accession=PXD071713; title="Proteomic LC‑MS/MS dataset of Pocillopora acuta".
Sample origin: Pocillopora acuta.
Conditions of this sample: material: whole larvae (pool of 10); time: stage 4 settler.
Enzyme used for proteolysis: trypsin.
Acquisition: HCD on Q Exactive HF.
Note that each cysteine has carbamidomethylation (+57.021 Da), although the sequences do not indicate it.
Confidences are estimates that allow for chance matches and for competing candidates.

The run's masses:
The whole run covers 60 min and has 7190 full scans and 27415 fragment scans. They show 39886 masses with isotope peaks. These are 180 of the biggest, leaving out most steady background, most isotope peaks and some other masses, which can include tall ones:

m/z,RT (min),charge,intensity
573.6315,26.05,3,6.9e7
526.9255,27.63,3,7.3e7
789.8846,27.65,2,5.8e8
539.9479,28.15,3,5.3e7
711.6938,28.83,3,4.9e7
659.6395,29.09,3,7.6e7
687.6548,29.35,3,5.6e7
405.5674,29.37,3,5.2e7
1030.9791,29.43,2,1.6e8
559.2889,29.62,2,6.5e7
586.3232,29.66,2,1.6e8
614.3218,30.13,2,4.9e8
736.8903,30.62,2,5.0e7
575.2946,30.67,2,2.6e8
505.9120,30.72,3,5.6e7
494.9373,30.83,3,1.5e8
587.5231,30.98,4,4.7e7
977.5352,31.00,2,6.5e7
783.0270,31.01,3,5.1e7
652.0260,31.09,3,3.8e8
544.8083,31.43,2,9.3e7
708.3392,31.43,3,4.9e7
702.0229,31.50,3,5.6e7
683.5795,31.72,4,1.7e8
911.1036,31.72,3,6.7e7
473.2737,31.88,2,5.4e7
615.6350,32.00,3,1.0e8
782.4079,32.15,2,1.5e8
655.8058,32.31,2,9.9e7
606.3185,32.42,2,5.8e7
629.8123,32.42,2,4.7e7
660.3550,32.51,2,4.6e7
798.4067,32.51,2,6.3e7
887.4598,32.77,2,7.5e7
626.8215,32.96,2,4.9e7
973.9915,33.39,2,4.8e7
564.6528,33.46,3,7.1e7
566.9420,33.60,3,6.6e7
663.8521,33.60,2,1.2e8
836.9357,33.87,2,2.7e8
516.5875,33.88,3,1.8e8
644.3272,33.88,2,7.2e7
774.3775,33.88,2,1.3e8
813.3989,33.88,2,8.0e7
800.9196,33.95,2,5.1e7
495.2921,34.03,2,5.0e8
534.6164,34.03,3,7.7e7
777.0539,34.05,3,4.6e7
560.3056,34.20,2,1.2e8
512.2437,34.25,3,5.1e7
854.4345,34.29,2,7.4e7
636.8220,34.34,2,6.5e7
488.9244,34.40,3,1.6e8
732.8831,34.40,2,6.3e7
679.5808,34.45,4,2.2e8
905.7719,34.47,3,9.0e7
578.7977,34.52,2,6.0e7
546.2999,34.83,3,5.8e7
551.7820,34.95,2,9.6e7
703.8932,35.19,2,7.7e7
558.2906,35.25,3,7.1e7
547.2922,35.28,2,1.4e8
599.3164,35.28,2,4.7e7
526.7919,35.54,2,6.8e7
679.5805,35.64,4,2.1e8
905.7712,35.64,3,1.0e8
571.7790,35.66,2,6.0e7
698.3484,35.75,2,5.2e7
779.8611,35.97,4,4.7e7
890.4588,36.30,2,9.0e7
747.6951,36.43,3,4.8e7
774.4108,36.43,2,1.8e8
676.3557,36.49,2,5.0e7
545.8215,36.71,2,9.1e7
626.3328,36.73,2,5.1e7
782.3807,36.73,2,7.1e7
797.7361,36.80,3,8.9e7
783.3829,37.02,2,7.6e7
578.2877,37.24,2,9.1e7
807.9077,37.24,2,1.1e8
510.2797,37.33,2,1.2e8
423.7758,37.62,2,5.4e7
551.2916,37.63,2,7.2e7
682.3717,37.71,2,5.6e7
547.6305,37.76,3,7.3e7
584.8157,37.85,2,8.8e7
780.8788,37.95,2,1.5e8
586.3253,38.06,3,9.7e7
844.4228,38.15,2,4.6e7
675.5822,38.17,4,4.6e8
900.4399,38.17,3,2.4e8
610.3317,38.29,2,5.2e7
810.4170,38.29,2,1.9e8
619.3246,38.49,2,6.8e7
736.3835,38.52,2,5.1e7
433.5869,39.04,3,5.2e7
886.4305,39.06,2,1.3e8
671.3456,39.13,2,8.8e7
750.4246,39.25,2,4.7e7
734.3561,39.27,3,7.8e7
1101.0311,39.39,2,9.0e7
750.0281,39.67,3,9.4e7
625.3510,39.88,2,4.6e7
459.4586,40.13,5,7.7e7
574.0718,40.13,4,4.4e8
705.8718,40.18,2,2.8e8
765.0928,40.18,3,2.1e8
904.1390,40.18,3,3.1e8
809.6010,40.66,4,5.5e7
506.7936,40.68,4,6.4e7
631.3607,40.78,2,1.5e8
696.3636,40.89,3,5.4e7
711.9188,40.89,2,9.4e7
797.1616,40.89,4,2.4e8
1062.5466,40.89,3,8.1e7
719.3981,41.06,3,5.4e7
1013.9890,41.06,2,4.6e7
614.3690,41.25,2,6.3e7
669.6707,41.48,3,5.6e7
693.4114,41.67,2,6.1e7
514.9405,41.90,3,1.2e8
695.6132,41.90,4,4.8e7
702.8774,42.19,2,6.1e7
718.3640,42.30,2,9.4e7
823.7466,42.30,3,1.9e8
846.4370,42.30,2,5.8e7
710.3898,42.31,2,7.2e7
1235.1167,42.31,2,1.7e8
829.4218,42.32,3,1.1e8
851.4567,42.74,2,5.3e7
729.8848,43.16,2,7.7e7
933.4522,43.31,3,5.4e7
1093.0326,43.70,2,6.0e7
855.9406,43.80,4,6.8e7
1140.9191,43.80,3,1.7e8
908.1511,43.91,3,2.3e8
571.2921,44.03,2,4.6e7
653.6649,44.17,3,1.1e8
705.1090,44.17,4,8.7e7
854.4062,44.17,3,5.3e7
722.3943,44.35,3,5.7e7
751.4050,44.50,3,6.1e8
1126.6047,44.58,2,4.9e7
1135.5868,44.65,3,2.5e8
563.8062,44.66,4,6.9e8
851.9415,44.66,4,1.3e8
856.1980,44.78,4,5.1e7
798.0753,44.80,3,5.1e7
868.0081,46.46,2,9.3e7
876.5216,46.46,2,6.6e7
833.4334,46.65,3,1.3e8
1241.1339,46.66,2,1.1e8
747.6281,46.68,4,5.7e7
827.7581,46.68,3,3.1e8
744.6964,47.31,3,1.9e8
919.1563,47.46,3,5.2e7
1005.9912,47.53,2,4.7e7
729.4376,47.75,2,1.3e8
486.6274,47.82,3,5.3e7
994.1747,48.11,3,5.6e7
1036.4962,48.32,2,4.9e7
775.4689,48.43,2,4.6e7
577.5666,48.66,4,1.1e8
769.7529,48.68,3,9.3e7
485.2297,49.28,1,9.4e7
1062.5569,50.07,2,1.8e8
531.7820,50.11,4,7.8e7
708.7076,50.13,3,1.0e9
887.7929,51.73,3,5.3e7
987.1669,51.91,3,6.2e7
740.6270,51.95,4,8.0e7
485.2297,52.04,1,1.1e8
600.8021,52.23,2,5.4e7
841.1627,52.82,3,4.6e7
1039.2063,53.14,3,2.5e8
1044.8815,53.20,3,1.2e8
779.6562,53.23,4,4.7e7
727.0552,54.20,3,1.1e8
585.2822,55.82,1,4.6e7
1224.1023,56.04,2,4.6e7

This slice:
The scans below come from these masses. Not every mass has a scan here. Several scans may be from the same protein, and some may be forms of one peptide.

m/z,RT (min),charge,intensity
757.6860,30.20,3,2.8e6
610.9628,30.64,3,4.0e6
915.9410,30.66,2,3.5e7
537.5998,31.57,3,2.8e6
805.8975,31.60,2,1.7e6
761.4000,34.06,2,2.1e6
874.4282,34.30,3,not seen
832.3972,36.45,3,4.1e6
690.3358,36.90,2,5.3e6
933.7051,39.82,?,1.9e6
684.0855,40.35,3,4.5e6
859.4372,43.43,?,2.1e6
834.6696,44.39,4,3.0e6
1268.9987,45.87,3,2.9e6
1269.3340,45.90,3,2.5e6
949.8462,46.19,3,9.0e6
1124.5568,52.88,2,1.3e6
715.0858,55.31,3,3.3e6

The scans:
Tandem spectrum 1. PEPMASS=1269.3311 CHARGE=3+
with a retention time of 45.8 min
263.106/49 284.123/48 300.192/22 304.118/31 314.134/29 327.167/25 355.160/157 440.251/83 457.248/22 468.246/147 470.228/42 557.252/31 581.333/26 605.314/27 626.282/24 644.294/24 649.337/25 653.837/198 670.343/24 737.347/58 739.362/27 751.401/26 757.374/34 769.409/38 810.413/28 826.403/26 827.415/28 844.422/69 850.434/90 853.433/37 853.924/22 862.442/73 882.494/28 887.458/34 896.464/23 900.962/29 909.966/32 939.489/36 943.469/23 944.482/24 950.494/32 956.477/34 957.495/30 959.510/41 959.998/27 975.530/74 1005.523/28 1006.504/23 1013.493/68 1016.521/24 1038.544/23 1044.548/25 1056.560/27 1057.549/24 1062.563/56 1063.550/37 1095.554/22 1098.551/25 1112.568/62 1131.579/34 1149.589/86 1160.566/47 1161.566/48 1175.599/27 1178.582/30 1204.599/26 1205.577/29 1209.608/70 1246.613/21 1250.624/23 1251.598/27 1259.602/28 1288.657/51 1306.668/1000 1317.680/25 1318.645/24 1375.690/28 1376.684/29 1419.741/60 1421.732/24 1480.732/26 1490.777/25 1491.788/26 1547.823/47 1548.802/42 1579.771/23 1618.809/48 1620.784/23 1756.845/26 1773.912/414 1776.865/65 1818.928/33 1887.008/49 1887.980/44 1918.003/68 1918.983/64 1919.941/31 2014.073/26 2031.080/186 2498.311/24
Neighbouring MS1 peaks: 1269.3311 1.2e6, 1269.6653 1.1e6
Best candidate: GKFTSQGGVLSSPESGVSIVIPEGAIPPGVEQEIYFK selected as M+2
Assignment confidence: 99%
Next best: -
Source protein: Tight junction protein ZO-1-like (pdam_00003908, A0A3M6U6A7, Pocillopora damicornis)
Peak assignments: [(284.123, "internal PEG"), (300.192, "internal VLS"), (314.134, "internal SPE"), (355.160, "internal PEGA"), (457.248, "y3"), (468.246, "internal PEGAI"), (470.228, "y7-NH3++"), (605.314, "y10++"), (649.337, "b6"), (653.837, "y11++"), (810.413, "y6-NH3"), (844.422, "b9-H2O"), (853.433, "b18++"), (862.442, "b9"), (887.458, "y16++"), (900.962, "b19-H2O++"), (909.966, "b19++"), (950.494, "b20-H2O++"), (956.477, "y7"), (959.510, "b20++"), (975.530, "b10"), (1044.548, "b11-H2O"), (1062.563, "b11"), (1095.554, "y9-NH3"), (1112.568, "y9"), (1131.579, "b12-H2O"), (1149.589, "b12"), (1209.608, "y10"), (1288.657, "y11-H2O"), (1306.668, "y11"), (1375.690, "b14"), (1376.684, "b14 13C"), (1419.741, "y12"), (1490.777, "y13"), (1491.788, "y13 13C"), (1547.823, "y14"), (1618.809, "b17"), (1773.912, "y16"), (1818.928, "b19"), (1887.008, "y17"), (1918.003, "b20"), (2014.073, "b21-NH3"), (2031.080, "b21"), (2498.311, "b26")]

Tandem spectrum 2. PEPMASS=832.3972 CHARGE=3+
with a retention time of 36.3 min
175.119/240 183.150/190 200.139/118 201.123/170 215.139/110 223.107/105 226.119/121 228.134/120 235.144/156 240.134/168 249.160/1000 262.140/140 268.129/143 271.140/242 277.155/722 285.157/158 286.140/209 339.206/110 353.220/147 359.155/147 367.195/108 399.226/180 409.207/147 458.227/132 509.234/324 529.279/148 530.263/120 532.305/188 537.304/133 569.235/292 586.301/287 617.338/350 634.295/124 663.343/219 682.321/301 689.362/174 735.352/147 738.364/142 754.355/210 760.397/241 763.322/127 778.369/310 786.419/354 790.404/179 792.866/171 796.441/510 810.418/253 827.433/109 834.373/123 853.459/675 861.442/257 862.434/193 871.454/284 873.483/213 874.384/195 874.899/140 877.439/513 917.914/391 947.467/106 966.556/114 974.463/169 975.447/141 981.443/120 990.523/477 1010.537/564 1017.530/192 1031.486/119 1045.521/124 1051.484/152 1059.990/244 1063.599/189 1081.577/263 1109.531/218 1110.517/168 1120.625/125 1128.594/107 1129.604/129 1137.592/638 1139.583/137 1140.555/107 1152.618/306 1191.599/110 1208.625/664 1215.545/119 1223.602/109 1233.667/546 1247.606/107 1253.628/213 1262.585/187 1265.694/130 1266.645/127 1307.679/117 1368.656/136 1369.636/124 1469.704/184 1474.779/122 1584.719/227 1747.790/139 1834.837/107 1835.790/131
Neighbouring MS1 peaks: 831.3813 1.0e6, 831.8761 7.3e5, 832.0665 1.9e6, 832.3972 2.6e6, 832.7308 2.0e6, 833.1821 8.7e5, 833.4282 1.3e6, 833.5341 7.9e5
Best candidate: IYVGNLSYDTDNESLKICFDK selected as M+1
Assignment confidence: 99%
Next best: -
Source protein: RRM domain-containing protein (pdam_00004120, A0A3M6UBZ5, Pocillopora damicornis)
Peak assignments: [(249.160, "a2"), (262.140, "y2"), (271.140, "internal VGN"), (277.155, "b2"), (285.157, "internal GNL"), (409.207, "y3"), (529.279, "b5-H2O"), (530.263, "b5-NH3"), (569.235, "y4"), (682.321, "y5"), (735.352, "y12++"), (792.866, "y13++"), (810.418, "y6"), (874.384, "y14++"), (917.914, "y15++"), (974.463, "y16++"), (1010.537, "y8"), (1031.486, "y17++"), (1051.484, "y18-NH3++"), (1059.990, "y18++"), (1109.531, "y19++"), (1139.583, "y9"), (1253.628, "y10"), (1368.656, "y11"), (1469.704, "y12"), (1584.719, "y13"), (1747.790, "y14"), (1834.837, "y15")]

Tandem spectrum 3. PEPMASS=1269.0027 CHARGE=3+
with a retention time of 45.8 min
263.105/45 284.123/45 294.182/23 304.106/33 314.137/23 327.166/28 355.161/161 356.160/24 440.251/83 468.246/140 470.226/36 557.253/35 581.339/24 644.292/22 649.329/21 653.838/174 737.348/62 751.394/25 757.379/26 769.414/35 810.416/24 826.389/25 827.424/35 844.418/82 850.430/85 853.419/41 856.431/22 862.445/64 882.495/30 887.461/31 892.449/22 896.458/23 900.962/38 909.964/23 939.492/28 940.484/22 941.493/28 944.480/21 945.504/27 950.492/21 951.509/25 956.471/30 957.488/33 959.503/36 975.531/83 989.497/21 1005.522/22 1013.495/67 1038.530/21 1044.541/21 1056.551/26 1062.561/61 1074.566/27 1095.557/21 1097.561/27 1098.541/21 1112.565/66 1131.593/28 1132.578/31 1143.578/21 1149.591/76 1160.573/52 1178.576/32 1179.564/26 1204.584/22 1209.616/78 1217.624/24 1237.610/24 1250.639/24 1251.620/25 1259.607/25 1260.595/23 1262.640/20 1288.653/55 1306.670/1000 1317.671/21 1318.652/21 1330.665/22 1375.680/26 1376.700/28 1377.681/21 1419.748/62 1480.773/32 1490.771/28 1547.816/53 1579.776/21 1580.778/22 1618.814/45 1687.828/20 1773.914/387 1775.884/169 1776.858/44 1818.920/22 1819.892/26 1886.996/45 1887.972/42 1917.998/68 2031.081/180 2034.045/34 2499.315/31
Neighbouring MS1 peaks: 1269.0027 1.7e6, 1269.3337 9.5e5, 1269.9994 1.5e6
Best candidate: GKFTSQGGVLSSPESGVSIVIPEGAIPPGVEQEIYFK selected as M+1
Assignment confidence: 98%
Next best: -
Source protein: Tight junction protein ZO-1-like (pdam_00003908, A0A3M6U6A7, Pocillopora damicornis)
Peak assignments: [(284.123, "internal PEG"), (294.182, "y2"), (314.137, "internal SPE"), (355.161, "internal PEGA"), (468.246, "internal PEGAI"), (470.226, "y7-NH3++"), (649.329, "b6"), (653.838, "y11++"), (810.416, "y6-NH3"), (827.424, "y6"), (853.419, "b18++"), (862.445, "b9"), (887.461, "y16++"), (900.962, "b19-H2O++"), (909.964, "b19++"), (950.492, "b20-H2O++"), (956.471, "y7"), (959.503, "b20++"), (975.531, "b10"), (1038.530, "y8-NH3"), (1044.541, "b11-H2O"), (1062.561, "b11"), (1112.565, "y9"), (1131.593, "b12-H2O"), (1132.578, "b12-NH3"), (1149.591, "b12"), (1209.616, "y10"), (1288.653, "y11-H2O"), (1306.670, "y11"), (1375.680, "b14"), (1419.748, "y12"), (1480.773, "b31-NH3++"), (1490.771, "y13"), (1547.816, "y14"), (1618.814, "b17"), (1687.828, "b18-H2O"), (1773.914, "y16"), (1818.920, "b19"), (1886.996, "y17"), (1917.998, "b20"), (2031.081, "b21")]

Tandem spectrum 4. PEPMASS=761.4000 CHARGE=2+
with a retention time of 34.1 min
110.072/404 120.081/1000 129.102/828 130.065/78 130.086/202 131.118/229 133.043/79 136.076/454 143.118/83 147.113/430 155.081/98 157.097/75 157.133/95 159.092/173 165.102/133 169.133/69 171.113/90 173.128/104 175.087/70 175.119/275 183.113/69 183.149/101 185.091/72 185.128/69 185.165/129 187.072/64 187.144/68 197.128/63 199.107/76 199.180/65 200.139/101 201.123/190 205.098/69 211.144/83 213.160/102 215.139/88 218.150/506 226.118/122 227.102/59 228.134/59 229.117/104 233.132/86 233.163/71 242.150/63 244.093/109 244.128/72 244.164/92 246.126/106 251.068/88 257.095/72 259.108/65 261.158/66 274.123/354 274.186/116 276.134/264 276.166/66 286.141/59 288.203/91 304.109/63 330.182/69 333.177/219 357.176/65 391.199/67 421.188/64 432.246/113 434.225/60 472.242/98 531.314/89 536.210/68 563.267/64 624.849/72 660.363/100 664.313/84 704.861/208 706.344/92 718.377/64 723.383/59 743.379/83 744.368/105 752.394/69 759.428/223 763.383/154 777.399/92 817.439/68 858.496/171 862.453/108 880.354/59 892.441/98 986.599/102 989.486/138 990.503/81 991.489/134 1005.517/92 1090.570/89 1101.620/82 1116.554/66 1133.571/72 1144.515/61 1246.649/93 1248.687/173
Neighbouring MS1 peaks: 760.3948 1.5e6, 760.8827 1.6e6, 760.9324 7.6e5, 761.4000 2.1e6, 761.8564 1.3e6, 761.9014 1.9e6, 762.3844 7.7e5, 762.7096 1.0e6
Best candidate: ICFDKVVEVVDAK
Assignment confidence: 99%
Next best: -
Source protein: RRM domain-containing protein (pdam_00004120, A0A3M6UBZ5, Pocillopora damicornis)
Peak assignments: [(120.081, "imm F"), (129.102, "y1-H2O"), (130.086, "y1-NH3"), (133.043, "imm C(cam)"), (147.113, "y1"), (200.139, "y2-H2O"), (201.123, "y2-NH3"), (218.150, "y2"), (246.126, "a2"), (274.123, "b2"), (286.141, "internal VDA"), (333.177, "y3"), (391.199, "internal FDK"), (421.188, "b3"), (432.246, "y4"), (531.314, "y5"), (536.210, "b4"), (624.849, "y11++"), (660.363, "y6"), (664.313, "b5"), (704.861, "y12++"), (752.394, "precursor-H2O++"), (759.428, "y7"), (763.383, "b6"), (858.496, "y8"), (862.453, "b7"), (986.599, "y9"), (991.489, "b8"), (1090.570, "b9"), (1101.620, "y10"), (1248.687, "y11")]

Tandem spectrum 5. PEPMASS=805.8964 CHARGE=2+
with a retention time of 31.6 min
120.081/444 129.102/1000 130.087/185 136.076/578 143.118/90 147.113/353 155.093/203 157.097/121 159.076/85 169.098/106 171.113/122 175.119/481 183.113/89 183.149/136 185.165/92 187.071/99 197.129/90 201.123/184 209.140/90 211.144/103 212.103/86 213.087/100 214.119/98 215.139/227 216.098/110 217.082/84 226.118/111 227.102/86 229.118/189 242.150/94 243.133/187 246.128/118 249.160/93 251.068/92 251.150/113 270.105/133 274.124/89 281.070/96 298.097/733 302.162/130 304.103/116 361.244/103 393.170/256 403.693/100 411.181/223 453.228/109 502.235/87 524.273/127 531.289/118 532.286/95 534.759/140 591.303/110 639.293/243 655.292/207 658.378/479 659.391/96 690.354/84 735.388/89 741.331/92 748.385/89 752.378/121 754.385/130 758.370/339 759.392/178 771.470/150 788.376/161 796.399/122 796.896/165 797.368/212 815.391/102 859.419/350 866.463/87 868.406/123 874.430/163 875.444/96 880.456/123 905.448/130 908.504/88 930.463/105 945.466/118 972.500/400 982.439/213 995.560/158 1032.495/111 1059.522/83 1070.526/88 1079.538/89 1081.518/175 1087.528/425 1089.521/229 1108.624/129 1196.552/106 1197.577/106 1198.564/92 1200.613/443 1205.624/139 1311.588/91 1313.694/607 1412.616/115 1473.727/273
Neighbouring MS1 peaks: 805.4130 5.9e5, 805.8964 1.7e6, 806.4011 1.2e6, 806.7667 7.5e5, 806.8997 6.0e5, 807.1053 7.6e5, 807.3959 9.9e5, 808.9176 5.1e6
Best candidate: HCLLDITPEEVER
Assignment confidence: 99%
Next best: -
Source protein: Tight junction protein ZO-1-like (pdam_00003908, A0A3M6U6A7, Pocillopora damicornis)
Peak assignments: [(175.119, "y1"), (270.105, "a2"), (298.097, "b2"), (393.170, "b3-H2O"), (411.181, "b3"), (502.235, "internal CLLD"), (639.293, "b5"), (752.378, "b6"), (758.370, "y6"), (796.896, "precursor-H2O++"), (859.419, "y7"), (972.500, "y8"), (1087.528, "y9"), (1200.613, "y10"), (1313.694, "y11"), (1473.727, "y12")]

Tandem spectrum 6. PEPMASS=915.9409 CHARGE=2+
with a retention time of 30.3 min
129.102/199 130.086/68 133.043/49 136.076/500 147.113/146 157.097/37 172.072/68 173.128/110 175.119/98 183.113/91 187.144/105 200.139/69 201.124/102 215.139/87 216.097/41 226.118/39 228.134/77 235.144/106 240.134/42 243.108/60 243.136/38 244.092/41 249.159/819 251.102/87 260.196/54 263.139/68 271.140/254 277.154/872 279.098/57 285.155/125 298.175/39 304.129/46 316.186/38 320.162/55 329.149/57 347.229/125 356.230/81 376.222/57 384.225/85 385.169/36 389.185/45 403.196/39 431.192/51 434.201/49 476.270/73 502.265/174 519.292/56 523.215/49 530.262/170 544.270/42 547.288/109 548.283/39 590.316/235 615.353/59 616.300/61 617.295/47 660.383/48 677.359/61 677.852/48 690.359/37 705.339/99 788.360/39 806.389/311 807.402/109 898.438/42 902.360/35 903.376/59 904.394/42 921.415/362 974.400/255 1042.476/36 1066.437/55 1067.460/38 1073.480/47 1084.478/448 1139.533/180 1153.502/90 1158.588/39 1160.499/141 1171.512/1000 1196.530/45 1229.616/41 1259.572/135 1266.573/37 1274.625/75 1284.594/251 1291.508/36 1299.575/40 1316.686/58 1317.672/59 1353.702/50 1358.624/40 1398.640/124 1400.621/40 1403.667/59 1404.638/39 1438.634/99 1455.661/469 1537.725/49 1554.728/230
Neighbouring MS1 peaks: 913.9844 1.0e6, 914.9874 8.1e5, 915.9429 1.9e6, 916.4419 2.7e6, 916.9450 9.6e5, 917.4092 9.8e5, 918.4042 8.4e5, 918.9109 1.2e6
Best candidate: IYVGNLSYDTDNESLK
Assignment confidence: 99%
Next best: -
Source protein: RRM domain-containing protein (pdam_00004120, A0A3M6UBZ5, Pocillopora damicornis)
Peak assignments: [(129.102, "y1-H2O"), (130.086, "y1-NH3"), (136.076, "imm Y"), (147.113, "y1"), (157.097, "internal VG"), (172.072, "internal GN"), (173.128, "internal LS-CO"), (183.113, "internal LS-H2O"), (200.139, "internal NL-CO"), (201.124, "internal LS"), (216.097, "internal NE-CO"), (228.134, "internal NL"), (235.144, "internal YV-CO"), (244.092, "internal NE"), (249.159, "a2"), (251.102, "internal SY"), (260.196, "y2"), (263.139, "internal YV"), (271.140, "internal VGN"), (277.154, "b2"), (279.098, "internal YD"), (285.155, "internal GNL"), (320.162, "internal YVG"), (347.229, "y3"), (376.222, "b3"), (384.225, "internal VGNL"), (434.201, "internal YVGN"), (476.270, "y4"), (519.292, "a5"), (530.262, "b5-NH3"), (547.288, "b5"), (590.316, "y5"), (705.339, "y6"), (806.389, "y7"), (904.394, "y8-NH3"), (921.415, "y8"), (1067.460, "y9-NH3"), (1084.478, "y9"), (1153.502, "y10-H2O"), (1171.512, "y10"), (1266.573, "y11-H2O"), (1284.594, "y11"), (1398.640, "y12"), (1438.634, "y13-NH3"), (1455.661, "y13"), (1554.728, "y14")]

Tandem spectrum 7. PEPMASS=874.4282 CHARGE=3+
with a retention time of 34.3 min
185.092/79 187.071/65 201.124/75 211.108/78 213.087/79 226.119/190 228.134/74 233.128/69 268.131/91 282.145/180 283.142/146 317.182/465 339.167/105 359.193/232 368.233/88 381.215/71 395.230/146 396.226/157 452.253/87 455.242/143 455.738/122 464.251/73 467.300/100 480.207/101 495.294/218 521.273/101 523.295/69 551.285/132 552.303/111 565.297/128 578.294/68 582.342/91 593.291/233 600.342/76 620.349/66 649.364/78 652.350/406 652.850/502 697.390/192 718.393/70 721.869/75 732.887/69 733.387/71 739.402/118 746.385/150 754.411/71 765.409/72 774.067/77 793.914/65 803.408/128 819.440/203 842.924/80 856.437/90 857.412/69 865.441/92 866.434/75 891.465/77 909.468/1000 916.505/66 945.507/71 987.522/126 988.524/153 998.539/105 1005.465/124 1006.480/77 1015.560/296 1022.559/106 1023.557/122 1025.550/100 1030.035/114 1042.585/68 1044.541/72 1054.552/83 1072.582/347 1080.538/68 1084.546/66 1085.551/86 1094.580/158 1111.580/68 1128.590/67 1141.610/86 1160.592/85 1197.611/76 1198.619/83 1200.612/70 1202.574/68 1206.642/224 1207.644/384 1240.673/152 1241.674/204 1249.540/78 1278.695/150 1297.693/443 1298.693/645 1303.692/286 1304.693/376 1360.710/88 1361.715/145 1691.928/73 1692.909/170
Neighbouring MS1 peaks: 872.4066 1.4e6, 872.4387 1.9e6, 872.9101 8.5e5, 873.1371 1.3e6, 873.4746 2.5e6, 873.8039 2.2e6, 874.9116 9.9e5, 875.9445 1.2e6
Best candidate: GEDPYGQYILHLDGDKTISVM[Oxidation]PR selected as M+1
Assignment confidence: 45%
Next best: -
Source protein: Fibronectin type-II domain-containing protein (pdam_00017803, A0A3M6U0V3, Pocillopora damicornis), if the peptide is right
Peak assignments: [(187.071, "b2"), (551.285, "y10-H2O++"), (718.393, "y6"), (819.440, "y7"), (1030.035, "y18++"), (1044.541, "y9-H2O"), (1111.580, "y19++"), (1692.909, "y15-H2O")]

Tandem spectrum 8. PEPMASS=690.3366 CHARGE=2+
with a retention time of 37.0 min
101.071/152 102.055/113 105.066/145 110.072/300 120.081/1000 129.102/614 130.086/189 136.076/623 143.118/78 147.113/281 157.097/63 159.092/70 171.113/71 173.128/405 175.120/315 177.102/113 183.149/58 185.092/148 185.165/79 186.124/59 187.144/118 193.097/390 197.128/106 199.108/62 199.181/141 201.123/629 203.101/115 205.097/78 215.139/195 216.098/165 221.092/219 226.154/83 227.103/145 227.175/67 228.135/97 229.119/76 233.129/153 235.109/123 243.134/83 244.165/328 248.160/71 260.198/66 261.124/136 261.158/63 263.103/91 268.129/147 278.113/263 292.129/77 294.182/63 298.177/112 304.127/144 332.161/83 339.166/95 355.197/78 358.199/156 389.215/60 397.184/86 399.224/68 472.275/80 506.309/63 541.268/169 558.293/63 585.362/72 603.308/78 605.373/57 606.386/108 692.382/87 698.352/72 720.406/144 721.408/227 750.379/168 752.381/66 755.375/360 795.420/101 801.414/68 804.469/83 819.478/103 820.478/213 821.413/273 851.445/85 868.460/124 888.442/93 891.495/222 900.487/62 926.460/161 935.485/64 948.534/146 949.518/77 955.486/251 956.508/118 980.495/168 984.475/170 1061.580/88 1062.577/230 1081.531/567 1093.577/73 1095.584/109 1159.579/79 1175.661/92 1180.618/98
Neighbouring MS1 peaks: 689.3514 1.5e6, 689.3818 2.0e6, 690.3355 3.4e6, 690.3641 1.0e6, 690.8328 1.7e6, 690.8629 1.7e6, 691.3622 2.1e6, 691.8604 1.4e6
Best candidate: GYGFSLGGSM[Oxidation]FIK
Assignment confidence: 99%
Next best: -
Source protein: Tight junction protein ZO-1-like (pdam_00003908, A0A3M6U6A7, Pocillopora damicornis)
Peak assignments: [(120.081, "imm F"), (129.102, "y1-H2O"), (130.086, "y1-NH3"), (136.076, "imm Y"), (147.113, "y1"), (193.097, "a2"), (221.092, "b2"), (228.135, "internal LGG"), (260.198, "y2"), (278.113, "b3"), (292.129, "internal GFS"), (698.352, "y6"), (755.375, "y7"), (868.460, "y8"), (891.495, "y9-CH4SO"), (955.486, "y9"), (1095.584, "y11-CH4SO"), (1159.579, "y11")]

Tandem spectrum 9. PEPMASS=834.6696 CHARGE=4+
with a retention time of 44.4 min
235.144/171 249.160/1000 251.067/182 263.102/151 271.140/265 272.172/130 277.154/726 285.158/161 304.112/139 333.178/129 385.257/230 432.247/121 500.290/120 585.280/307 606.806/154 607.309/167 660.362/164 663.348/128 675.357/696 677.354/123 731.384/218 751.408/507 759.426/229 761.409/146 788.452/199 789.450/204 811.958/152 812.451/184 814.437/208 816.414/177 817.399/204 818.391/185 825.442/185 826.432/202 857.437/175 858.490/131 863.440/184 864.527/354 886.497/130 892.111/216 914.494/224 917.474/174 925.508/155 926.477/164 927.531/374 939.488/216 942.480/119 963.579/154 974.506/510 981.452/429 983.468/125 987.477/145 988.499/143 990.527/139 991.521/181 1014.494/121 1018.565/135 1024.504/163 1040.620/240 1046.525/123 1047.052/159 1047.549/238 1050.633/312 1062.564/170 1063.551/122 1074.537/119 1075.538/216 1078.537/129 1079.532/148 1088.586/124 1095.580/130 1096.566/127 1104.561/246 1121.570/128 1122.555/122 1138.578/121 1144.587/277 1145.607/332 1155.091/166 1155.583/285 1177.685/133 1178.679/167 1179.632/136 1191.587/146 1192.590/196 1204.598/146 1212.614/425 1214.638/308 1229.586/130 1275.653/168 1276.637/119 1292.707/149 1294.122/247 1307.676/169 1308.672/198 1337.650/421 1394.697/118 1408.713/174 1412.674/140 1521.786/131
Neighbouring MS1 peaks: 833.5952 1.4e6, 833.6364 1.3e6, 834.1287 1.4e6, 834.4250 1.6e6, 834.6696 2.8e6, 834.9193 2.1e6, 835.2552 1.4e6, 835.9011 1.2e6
Best candidate: IYVGNLSYDTDNESLKICFDKVVEVVDAK selected as M+2
Assignment confidence: 90%
Next best: IYVGN[Deamidated]LSYDTDNESLKICFDKVVEVVDAK selected as M+1 10%
Source protein: RRM domain-containing protein (pdam_00004120, A0A3M6UBZ5, Pocillopora damicornis)
Peak assignments, taking the likeliest candidate: [(249.160, "a2"), (271.140, "internal VGN"), (277.154, "b2"), (285.158, "internal GNL"), (333.178, "y3"), (432.247, "y4"), (660.362, "b6"), (759.426, "y7"), (761.409, "y13++"), (825.442, "y14++"), (858.490, "y8"), (892.111, "b23+++"), (925.508, "y16++"), (1047.052, "y18++"), (1047.549, "y18++ 13C"), (1095.580, "y19-H2O++"), (1104.561, "y19++"), (1155.091, "y20++"), (1212.614, "y21++"), (1229.586, "b21-H2O++"), (1294.122, "y22++"), (1337.650, "b23++"), (1408.713, "y12"), (1521.786, "y13")]

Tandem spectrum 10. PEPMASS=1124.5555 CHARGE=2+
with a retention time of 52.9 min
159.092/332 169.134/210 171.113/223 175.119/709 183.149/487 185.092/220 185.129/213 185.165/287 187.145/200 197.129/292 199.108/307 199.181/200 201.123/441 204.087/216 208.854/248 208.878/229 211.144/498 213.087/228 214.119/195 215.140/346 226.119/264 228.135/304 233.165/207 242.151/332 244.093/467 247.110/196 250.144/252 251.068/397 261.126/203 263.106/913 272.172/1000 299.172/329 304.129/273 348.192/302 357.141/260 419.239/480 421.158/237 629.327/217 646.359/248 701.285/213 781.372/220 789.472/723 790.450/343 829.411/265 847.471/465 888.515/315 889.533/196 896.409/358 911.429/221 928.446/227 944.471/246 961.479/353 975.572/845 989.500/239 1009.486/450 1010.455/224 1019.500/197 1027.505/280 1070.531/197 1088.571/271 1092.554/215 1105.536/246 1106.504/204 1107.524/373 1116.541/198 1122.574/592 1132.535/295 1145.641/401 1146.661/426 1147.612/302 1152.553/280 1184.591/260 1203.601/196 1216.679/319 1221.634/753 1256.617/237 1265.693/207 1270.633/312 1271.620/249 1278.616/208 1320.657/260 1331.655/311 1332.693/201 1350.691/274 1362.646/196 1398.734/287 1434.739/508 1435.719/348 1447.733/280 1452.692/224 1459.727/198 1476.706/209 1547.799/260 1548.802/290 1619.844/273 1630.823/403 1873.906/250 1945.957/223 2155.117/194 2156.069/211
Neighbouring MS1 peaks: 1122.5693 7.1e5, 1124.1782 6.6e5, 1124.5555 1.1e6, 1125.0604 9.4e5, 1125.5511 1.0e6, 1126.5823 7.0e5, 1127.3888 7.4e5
Best candidate: VNDDWALNVVLLDDTEAAFK
Assignment confidence: 90%
Next best: -
Source protein: Tight junction protein ZO-1-like (pdam_00003908, A0A3M6U6A7, Pocillopora damicornis)
Peak assignments: [(159.092, "imm W"), (214.119, "b2"), (348.192, "y3-NH3"), (701.285, "b6"), (781.372, "y7"), (896.409, "y8"), (1009.486, "y9"), (1010.455, "b9-NH3"), (1027.505, "b9"), (1105.536, "y10-NH3"), (1122.574, "y10"), (1221.634, "y11"), (1434.739, "y13")]

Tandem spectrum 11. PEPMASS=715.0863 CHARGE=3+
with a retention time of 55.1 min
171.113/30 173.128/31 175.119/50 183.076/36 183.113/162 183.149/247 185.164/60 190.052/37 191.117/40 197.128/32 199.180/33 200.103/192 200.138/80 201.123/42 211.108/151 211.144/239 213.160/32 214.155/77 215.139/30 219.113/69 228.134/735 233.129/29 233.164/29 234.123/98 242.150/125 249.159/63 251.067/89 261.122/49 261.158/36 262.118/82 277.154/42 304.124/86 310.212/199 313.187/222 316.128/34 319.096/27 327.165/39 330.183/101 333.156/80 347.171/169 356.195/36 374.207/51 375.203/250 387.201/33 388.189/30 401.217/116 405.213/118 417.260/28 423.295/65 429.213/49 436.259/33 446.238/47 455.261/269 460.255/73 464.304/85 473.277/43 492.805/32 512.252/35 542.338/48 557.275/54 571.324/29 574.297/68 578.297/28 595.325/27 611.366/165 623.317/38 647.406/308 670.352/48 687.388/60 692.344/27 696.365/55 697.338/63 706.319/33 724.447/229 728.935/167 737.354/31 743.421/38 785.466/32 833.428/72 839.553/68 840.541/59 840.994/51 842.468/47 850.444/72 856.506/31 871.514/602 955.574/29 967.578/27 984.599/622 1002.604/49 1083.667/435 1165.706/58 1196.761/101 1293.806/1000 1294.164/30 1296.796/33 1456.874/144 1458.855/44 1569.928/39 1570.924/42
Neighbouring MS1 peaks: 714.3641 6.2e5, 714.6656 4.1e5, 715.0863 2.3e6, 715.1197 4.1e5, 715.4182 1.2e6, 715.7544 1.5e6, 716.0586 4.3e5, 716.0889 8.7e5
Best candidate: LNFAQLYPIVIFLRPPNK
Assignment confidence: 99%
Next best: -
Source protein: Tight junction protein ZO-1-like (pdam_00003908, A0A3M6U6A7, Pocillopora damicornis)
Peak assignments: [(183.149, "internal PI-CO"), (185.164, "internal IV-CO"), (191.117, "internal FA-CO"), (200.103, "internal AQ"), (200.138, "a2"), (211.108, "b2-NH3"), (211.144, "internal PI"), (213.160, "internal IV"), (214.155, "internal QL-CO"), (219.113, "internal FA"), (228.134, "b2"), (233.129, "internal YP-CO"), (234.123, "internal NF-CO"), (242.150, "internal QL"), (249.159, "internal LY-CO"), (261.122, "internal YP"), (261.158, "y2"), (262.118, "internal NF"), (277.154, "internal LY"), (310.212, "internal PIV"), (313.187, "internal AQL"), (333.156, "internal NFA"), (347.171, "internal FAQ"), (374.207, "internal LYP"), (375.203, "b3"), (405.213, "internal QLY"), (417.260, "internal FLR"), (423.295, "internal PIVI"), (429.213, "b4-NH3"), (436.259, "y7++"), (446.238, "b4"), (455.261, "y4"), (460.255, "internal FAQL"), (473.277, "internal YPIV"), (492.805, "y8++"), (542.338, "y9++"), (557.275, "b5-NH3"), (574.297, "b5"), (611.366, "y5"), (647.406, "y11++"), (670.352, "b6-NH3"), (687.388, "b6"), (724.447, "y6"), (728.935, "y12++"), (785.466, "y13++"), (833.428, "b7-NH3"), (840.994, "y14-NH3++"), (850.444, "b7"), (871.514, "y7"), (967.578, "y8-NH3"), (984.599, "y8"), (1083.667, "y9"), (1196.761, "y10"), (1293.806, "y11"), (1456.874, "y12"), (1569.928, "y13"), (1570.924, "y13 13C")]

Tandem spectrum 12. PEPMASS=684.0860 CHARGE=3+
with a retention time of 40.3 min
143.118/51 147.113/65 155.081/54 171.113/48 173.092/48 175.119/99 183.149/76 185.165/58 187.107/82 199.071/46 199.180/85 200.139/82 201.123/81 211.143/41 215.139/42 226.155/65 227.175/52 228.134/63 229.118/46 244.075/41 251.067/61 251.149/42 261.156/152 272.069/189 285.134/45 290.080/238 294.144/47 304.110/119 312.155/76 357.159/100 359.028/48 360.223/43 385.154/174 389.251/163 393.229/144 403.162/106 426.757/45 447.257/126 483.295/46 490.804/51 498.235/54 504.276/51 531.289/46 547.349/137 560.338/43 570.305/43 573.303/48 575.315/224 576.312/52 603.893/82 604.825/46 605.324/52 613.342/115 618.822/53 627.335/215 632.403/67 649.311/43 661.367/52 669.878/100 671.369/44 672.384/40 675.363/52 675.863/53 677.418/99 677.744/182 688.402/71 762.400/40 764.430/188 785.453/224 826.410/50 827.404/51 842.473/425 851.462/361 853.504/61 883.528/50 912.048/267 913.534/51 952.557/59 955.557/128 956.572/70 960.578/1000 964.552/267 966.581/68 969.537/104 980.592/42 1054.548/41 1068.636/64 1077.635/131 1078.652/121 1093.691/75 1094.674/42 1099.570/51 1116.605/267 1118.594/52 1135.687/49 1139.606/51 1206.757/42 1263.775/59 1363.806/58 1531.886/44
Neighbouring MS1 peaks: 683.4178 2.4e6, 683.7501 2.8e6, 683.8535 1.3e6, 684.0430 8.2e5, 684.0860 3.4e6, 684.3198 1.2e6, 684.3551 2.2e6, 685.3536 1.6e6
Best candidate: KPGFVRPVVLLGPIADITR selected as M+2
Assignment confidence: 99%
Next best: -
Source protein: Tight junction protein ZO-1-like (pdam_00003908, A0A3M6U6A7, Pocillopora damicornis)
Peak assignments: [(175.119, "y1"), (226.155, "b2"), (389.251, "y3"), (393.229, "y7++"), (490.804, "b9++"), (504.276, "y4"), (547.349, "b10++"), (575.315, "y5"), (603.893, "b11++"), (632.403, "b12++"), (671.369, "y6-NH3"), (677.418, "precursor-H2O+++"), (677.744, "precursor-NH3+++"), (688.402, "y6"), (785.453, "y7"), (842.473, "y8"), (883.528, "y16++"), (912.048, "y17++"), (955.557, "y9"), (960.578, "y18++"), (980.592, "b9"), (1068.636, "y10"), (1093.691, "b10"), (1206.757, "b11"), (1263.775, "b12"), (1363.806, "y13")]

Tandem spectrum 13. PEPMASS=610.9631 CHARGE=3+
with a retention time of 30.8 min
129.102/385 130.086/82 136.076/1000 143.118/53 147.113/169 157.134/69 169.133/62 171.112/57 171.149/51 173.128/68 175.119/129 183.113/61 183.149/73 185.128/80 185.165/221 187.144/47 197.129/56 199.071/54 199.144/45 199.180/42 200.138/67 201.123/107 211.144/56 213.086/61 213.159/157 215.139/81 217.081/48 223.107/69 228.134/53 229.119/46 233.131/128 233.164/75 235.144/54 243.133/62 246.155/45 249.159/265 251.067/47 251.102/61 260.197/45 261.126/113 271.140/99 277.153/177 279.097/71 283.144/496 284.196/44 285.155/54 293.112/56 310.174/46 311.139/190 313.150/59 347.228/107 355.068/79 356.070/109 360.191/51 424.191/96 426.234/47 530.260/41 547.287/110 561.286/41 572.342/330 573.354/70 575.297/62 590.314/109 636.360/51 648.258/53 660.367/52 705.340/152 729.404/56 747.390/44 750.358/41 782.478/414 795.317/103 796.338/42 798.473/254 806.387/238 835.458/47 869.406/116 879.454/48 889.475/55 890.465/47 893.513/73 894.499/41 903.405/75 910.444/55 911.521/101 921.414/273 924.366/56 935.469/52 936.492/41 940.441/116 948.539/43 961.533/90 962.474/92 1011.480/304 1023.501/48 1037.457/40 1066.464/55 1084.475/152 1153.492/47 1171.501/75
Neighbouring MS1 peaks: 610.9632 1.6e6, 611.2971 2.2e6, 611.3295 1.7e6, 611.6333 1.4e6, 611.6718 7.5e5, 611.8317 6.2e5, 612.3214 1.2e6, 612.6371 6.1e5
The same neutral mass as scan 6, in a different charge state and at about the same time. Recurring here: scan 6's y2, y3, y5, y6, y7, y8, y9 and y10.
Best candidate: IYVGNLSYDTDNESLK
Assignment confidence: 99%
Next best: -
Source protein: RRM domain-containing protein (pdam_00004120, A0A3M6UBZ5, Pocillopora damicornis)
Peak assignments: [(129.102, "y1-H2O"), (130.086, "y1-NH3"), (136.076, "imm Y"), (147.113, "y1"), (249.159, "a2"), (260.197, "y2"), (271.140, "internal VGN"), (277.153, "b2"), (285.155, "internal GNL"), (347.228, "y3"), (530.260, "b5-NH3"), (547.287, "b5"), (590.314, "y5"), (660.367, "b6"), (705.340, "y6"), (806.387, "y7"), (903.405, "y8-H2O"), (921.414, "y8"), (1066.464, "y9-H2O"), (1084.475, "y9"), (1153.492, "y10-H2O"), (1171.501, "y10")]

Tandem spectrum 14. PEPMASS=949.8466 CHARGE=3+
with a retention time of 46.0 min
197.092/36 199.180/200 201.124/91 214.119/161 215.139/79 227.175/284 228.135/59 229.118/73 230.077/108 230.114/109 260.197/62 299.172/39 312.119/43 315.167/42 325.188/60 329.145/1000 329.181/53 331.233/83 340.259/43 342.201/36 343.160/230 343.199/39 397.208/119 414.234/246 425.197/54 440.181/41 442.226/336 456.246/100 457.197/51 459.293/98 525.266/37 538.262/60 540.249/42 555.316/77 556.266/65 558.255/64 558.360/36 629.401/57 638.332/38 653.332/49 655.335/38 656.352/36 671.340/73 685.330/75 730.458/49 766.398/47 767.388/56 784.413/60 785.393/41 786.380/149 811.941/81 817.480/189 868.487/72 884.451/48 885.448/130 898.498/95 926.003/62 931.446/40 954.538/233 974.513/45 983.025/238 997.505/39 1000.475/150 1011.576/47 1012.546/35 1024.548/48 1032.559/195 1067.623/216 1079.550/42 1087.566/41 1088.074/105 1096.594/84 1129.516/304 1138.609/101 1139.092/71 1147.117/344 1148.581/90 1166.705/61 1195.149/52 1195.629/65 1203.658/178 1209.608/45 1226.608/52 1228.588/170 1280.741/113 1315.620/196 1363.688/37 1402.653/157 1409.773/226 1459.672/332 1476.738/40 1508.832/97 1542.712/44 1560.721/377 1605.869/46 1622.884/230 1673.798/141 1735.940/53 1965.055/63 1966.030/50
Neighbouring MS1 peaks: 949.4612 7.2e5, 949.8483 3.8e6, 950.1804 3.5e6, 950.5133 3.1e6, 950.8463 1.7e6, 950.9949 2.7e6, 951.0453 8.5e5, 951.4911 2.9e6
Best candidate: VNDIITQVNDINVENVLHSTAVQALK
Assignment confidence: 99%
Next best: -
Source protein: Tight junction protein ZO-1-like (pdam_00003908, A0A3M6U6A7, Pocillopora damicornis)
Peak assignments: [(197.092, "b2-NH3"), (199.180, "internal II-CO"), (201.124, "internal DI-CO"), (214.119, "b2"), (215.139, "internal IT"), (227.175, "internal II"), (228.135, "internal QV"), (229.118, "internal DI"), (230.077, "internal ND"), (230.114, "internal TQ"), (260.197, "y2"), (299.172, "internal AVQ"), (312.119, "b3-NH3"), (325.188, "internal ITQ-H2O"), (329.145, "b3"), (329.181, "internal TQV"), (331.233, "y3"), (342.201, "internal DII"), (343.160, "internal NDI"), (343.199, "internal ITQ"), (414.234, "a4"), (425.197, "b4-NH3"), (442.226, "b4"), (456.246, "internal NDII"), (459.293, "y4"), (555.316, "b5"), (558.360, "y5"), (629.401, "y6"), (656.352, "b6"), (730.458, "y7"), (766.398, "b7-H2O"), (767.388, "b7-NH3"), (784.413, "b7"), (811.941, "y15++"), (817.480, "y8"), (868.487, "y16++"), (926.003, "y17++"), (954.538, "y9"), (974.513, "y18-NH3++"), (983.025, "y18++"), (1032.559, "y19++"), (1067.623, "y10"), (1087.566, "y20-H2O++"), (1088.074, "y20-NH3++"), (1096.594, "y20++"), (1138.609, "y21-NH3++"), (1147.117, "y21++"), (1166.705, "y11"), (1195.149, "y22-NH3++"), (1203.658, "y22++"), (1280.741, "y12"), (1409.773, "y13"), (1508.832, "y14"), (1605.869, "y15-NH3"), (1622.884, "y15"), (1735.940, "y16"), (1965.055, "y18")]

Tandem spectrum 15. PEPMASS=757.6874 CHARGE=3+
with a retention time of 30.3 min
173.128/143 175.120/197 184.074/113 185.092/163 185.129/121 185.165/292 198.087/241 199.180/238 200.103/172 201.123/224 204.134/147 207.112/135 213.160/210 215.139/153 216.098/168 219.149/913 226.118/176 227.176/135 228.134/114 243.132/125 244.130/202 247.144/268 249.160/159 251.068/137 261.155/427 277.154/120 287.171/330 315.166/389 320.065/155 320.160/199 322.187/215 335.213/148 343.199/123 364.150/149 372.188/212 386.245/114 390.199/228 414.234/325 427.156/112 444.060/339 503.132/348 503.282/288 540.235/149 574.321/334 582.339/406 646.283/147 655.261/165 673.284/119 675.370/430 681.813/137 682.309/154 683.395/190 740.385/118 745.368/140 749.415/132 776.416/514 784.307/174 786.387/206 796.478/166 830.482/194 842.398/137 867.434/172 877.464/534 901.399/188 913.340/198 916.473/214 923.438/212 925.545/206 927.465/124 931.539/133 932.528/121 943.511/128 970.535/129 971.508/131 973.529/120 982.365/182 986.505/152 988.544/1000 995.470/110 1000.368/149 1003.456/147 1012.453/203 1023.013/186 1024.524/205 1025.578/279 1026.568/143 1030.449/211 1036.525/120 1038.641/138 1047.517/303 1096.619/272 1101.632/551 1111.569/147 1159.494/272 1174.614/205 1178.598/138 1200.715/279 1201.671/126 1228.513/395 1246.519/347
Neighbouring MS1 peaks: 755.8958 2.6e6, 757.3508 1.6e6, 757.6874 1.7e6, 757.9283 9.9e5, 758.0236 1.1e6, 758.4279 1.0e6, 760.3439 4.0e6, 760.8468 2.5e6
Best candidate: FVSSDHLDEESFTTTALENK selected as M+1
Assignment confidence: 99%
Next best: -
Source protein: Tight junction protein ZO-1-like (pdam_00003908, A0A3M6U6A7, Pocillopora damicornis)
Peak assignments: [(219.149, "a2"), (244.130, "y2-NH3"), (247.144, "b2"), (261.155, "y2"), (364.150, "internal ESF"), (372.188, "y3-H2O"), (390.199, "y3"), (427.156, "internal SSDH"), (503.282, "y4"), (574.321, "y5"), (673.284, "b6"), (675.370, "y6"), (776.416, "y7"), (786.387, "b7"), (877.464, "y8"), (901.399, "b8"), (1003.456, "y18-H2O++"), (1012.453, "y18++"), (1024.524, "y9"), (1030.449, "b9"), (1111.569, "y10"), (1159.494, "b10"), (1228.513, "b11-H2O"), (1246.519, "b11")]

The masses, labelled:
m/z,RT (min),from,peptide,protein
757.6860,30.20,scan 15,FVSSDHLDEESFTTTALENK selected as M+1,Tight junction protein ZO-1-like (A0A3M6U6A7)
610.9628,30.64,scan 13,IYVGNLSYDTDNESLK,RRM domain-containing protein (A0A3M6UBZ5)
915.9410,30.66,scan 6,IYVGNLSYDTDNESLK,RRM domain-containing protein (A0A3M6UBZ5)
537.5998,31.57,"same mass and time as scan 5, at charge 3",HCLLDITPEEVER,Tight junction protein ZO-1-like (A0A3M6U6A7)
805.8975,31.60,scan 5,HCLLDITPEEVER,Tight junction protein ZO-1-like (A0A3M6U6A7)
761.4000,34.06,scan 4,ICFDKVVEVVDAK,RRM domain-containing protein (A0A3M6UBZ5)
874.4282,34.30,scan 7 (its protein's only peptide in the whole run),GEDPYGQYILHLDGDKTISVM[Oxidation]PR selected as M+1 (only a guess),"Fibronectin type-II domain-containing protein (A0A3M6U0V3), if the peptide is right (rests on one peptide)"
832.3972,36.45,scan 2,IYVGNLSYDTDNESLKICFDK selected as M+1,RRM domain-containing protein (A0A3M6UBZ5)
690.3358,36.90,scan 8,GYGFSLGGSM[Oxidation]FIK,Tight junction protein ZO-1-like (A0A3M6U6A7)
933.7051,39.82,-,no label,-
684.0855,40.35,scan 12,KPGFVRPVVLLGPIADITR selected as M+2,Tight junction protein ZO-1-like (A0A3M6U6A7)
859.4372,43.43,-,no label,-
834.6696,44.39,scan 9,IYVGNLSYDTDNESLKICFDKVVEVVDAK selected as M+2,RRM domain-containing protein (A0A3M6UBZ5)
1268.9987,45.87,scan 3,GKFTSQGGVLSSPESGVSIVIPEGAIPPGVEQEIYFK selected as M+1,Tight junction protein ZO-1-like (A0A3M6U6A7)
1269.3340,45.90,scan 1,GKFTSQGGVLSSPESGVSIVIPEGAIPPGVEQEIYFK selected as M+2,Tight junction protein ZO-1-like (A0A3M6U6A7)
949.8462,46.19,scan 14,VNDIITQVNDINVENVLHSTAVQALK,Tight junction protein ZO-1-like (A0A3M6U6A7)
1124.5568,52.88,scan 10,VNDDWALNVVLLDDTEAAFK,Tight junction protein ZO-1-like (A0A3M6U6A7)
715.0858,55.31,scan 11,LNFAQLYPIVIFLRPPNK,Tight junction protein ZO-1-like (A0A3M6U6A7)

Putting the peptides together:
- Scans 1, 3, 5, 8, 10, 11, 12, 14 and 15: 8 peptides of Tight junction protein ZO-1-like (pdam_00003908, A0A3M6U6A7, Pocillopora damicornis). These scans cover residues 293-318, 360-372, 750-769, 780-798, 847-877, 1414-1450 and 1580-1599 of its 1708 residues.
- Scans 2, 4, 6, 9 and 13: 4 peptides of RRM domain-containing protein (pdam_00004120, A0A3M6UBZ5, Pocillopora damicornis). These scans cover residues 6-34 of its 165 residues.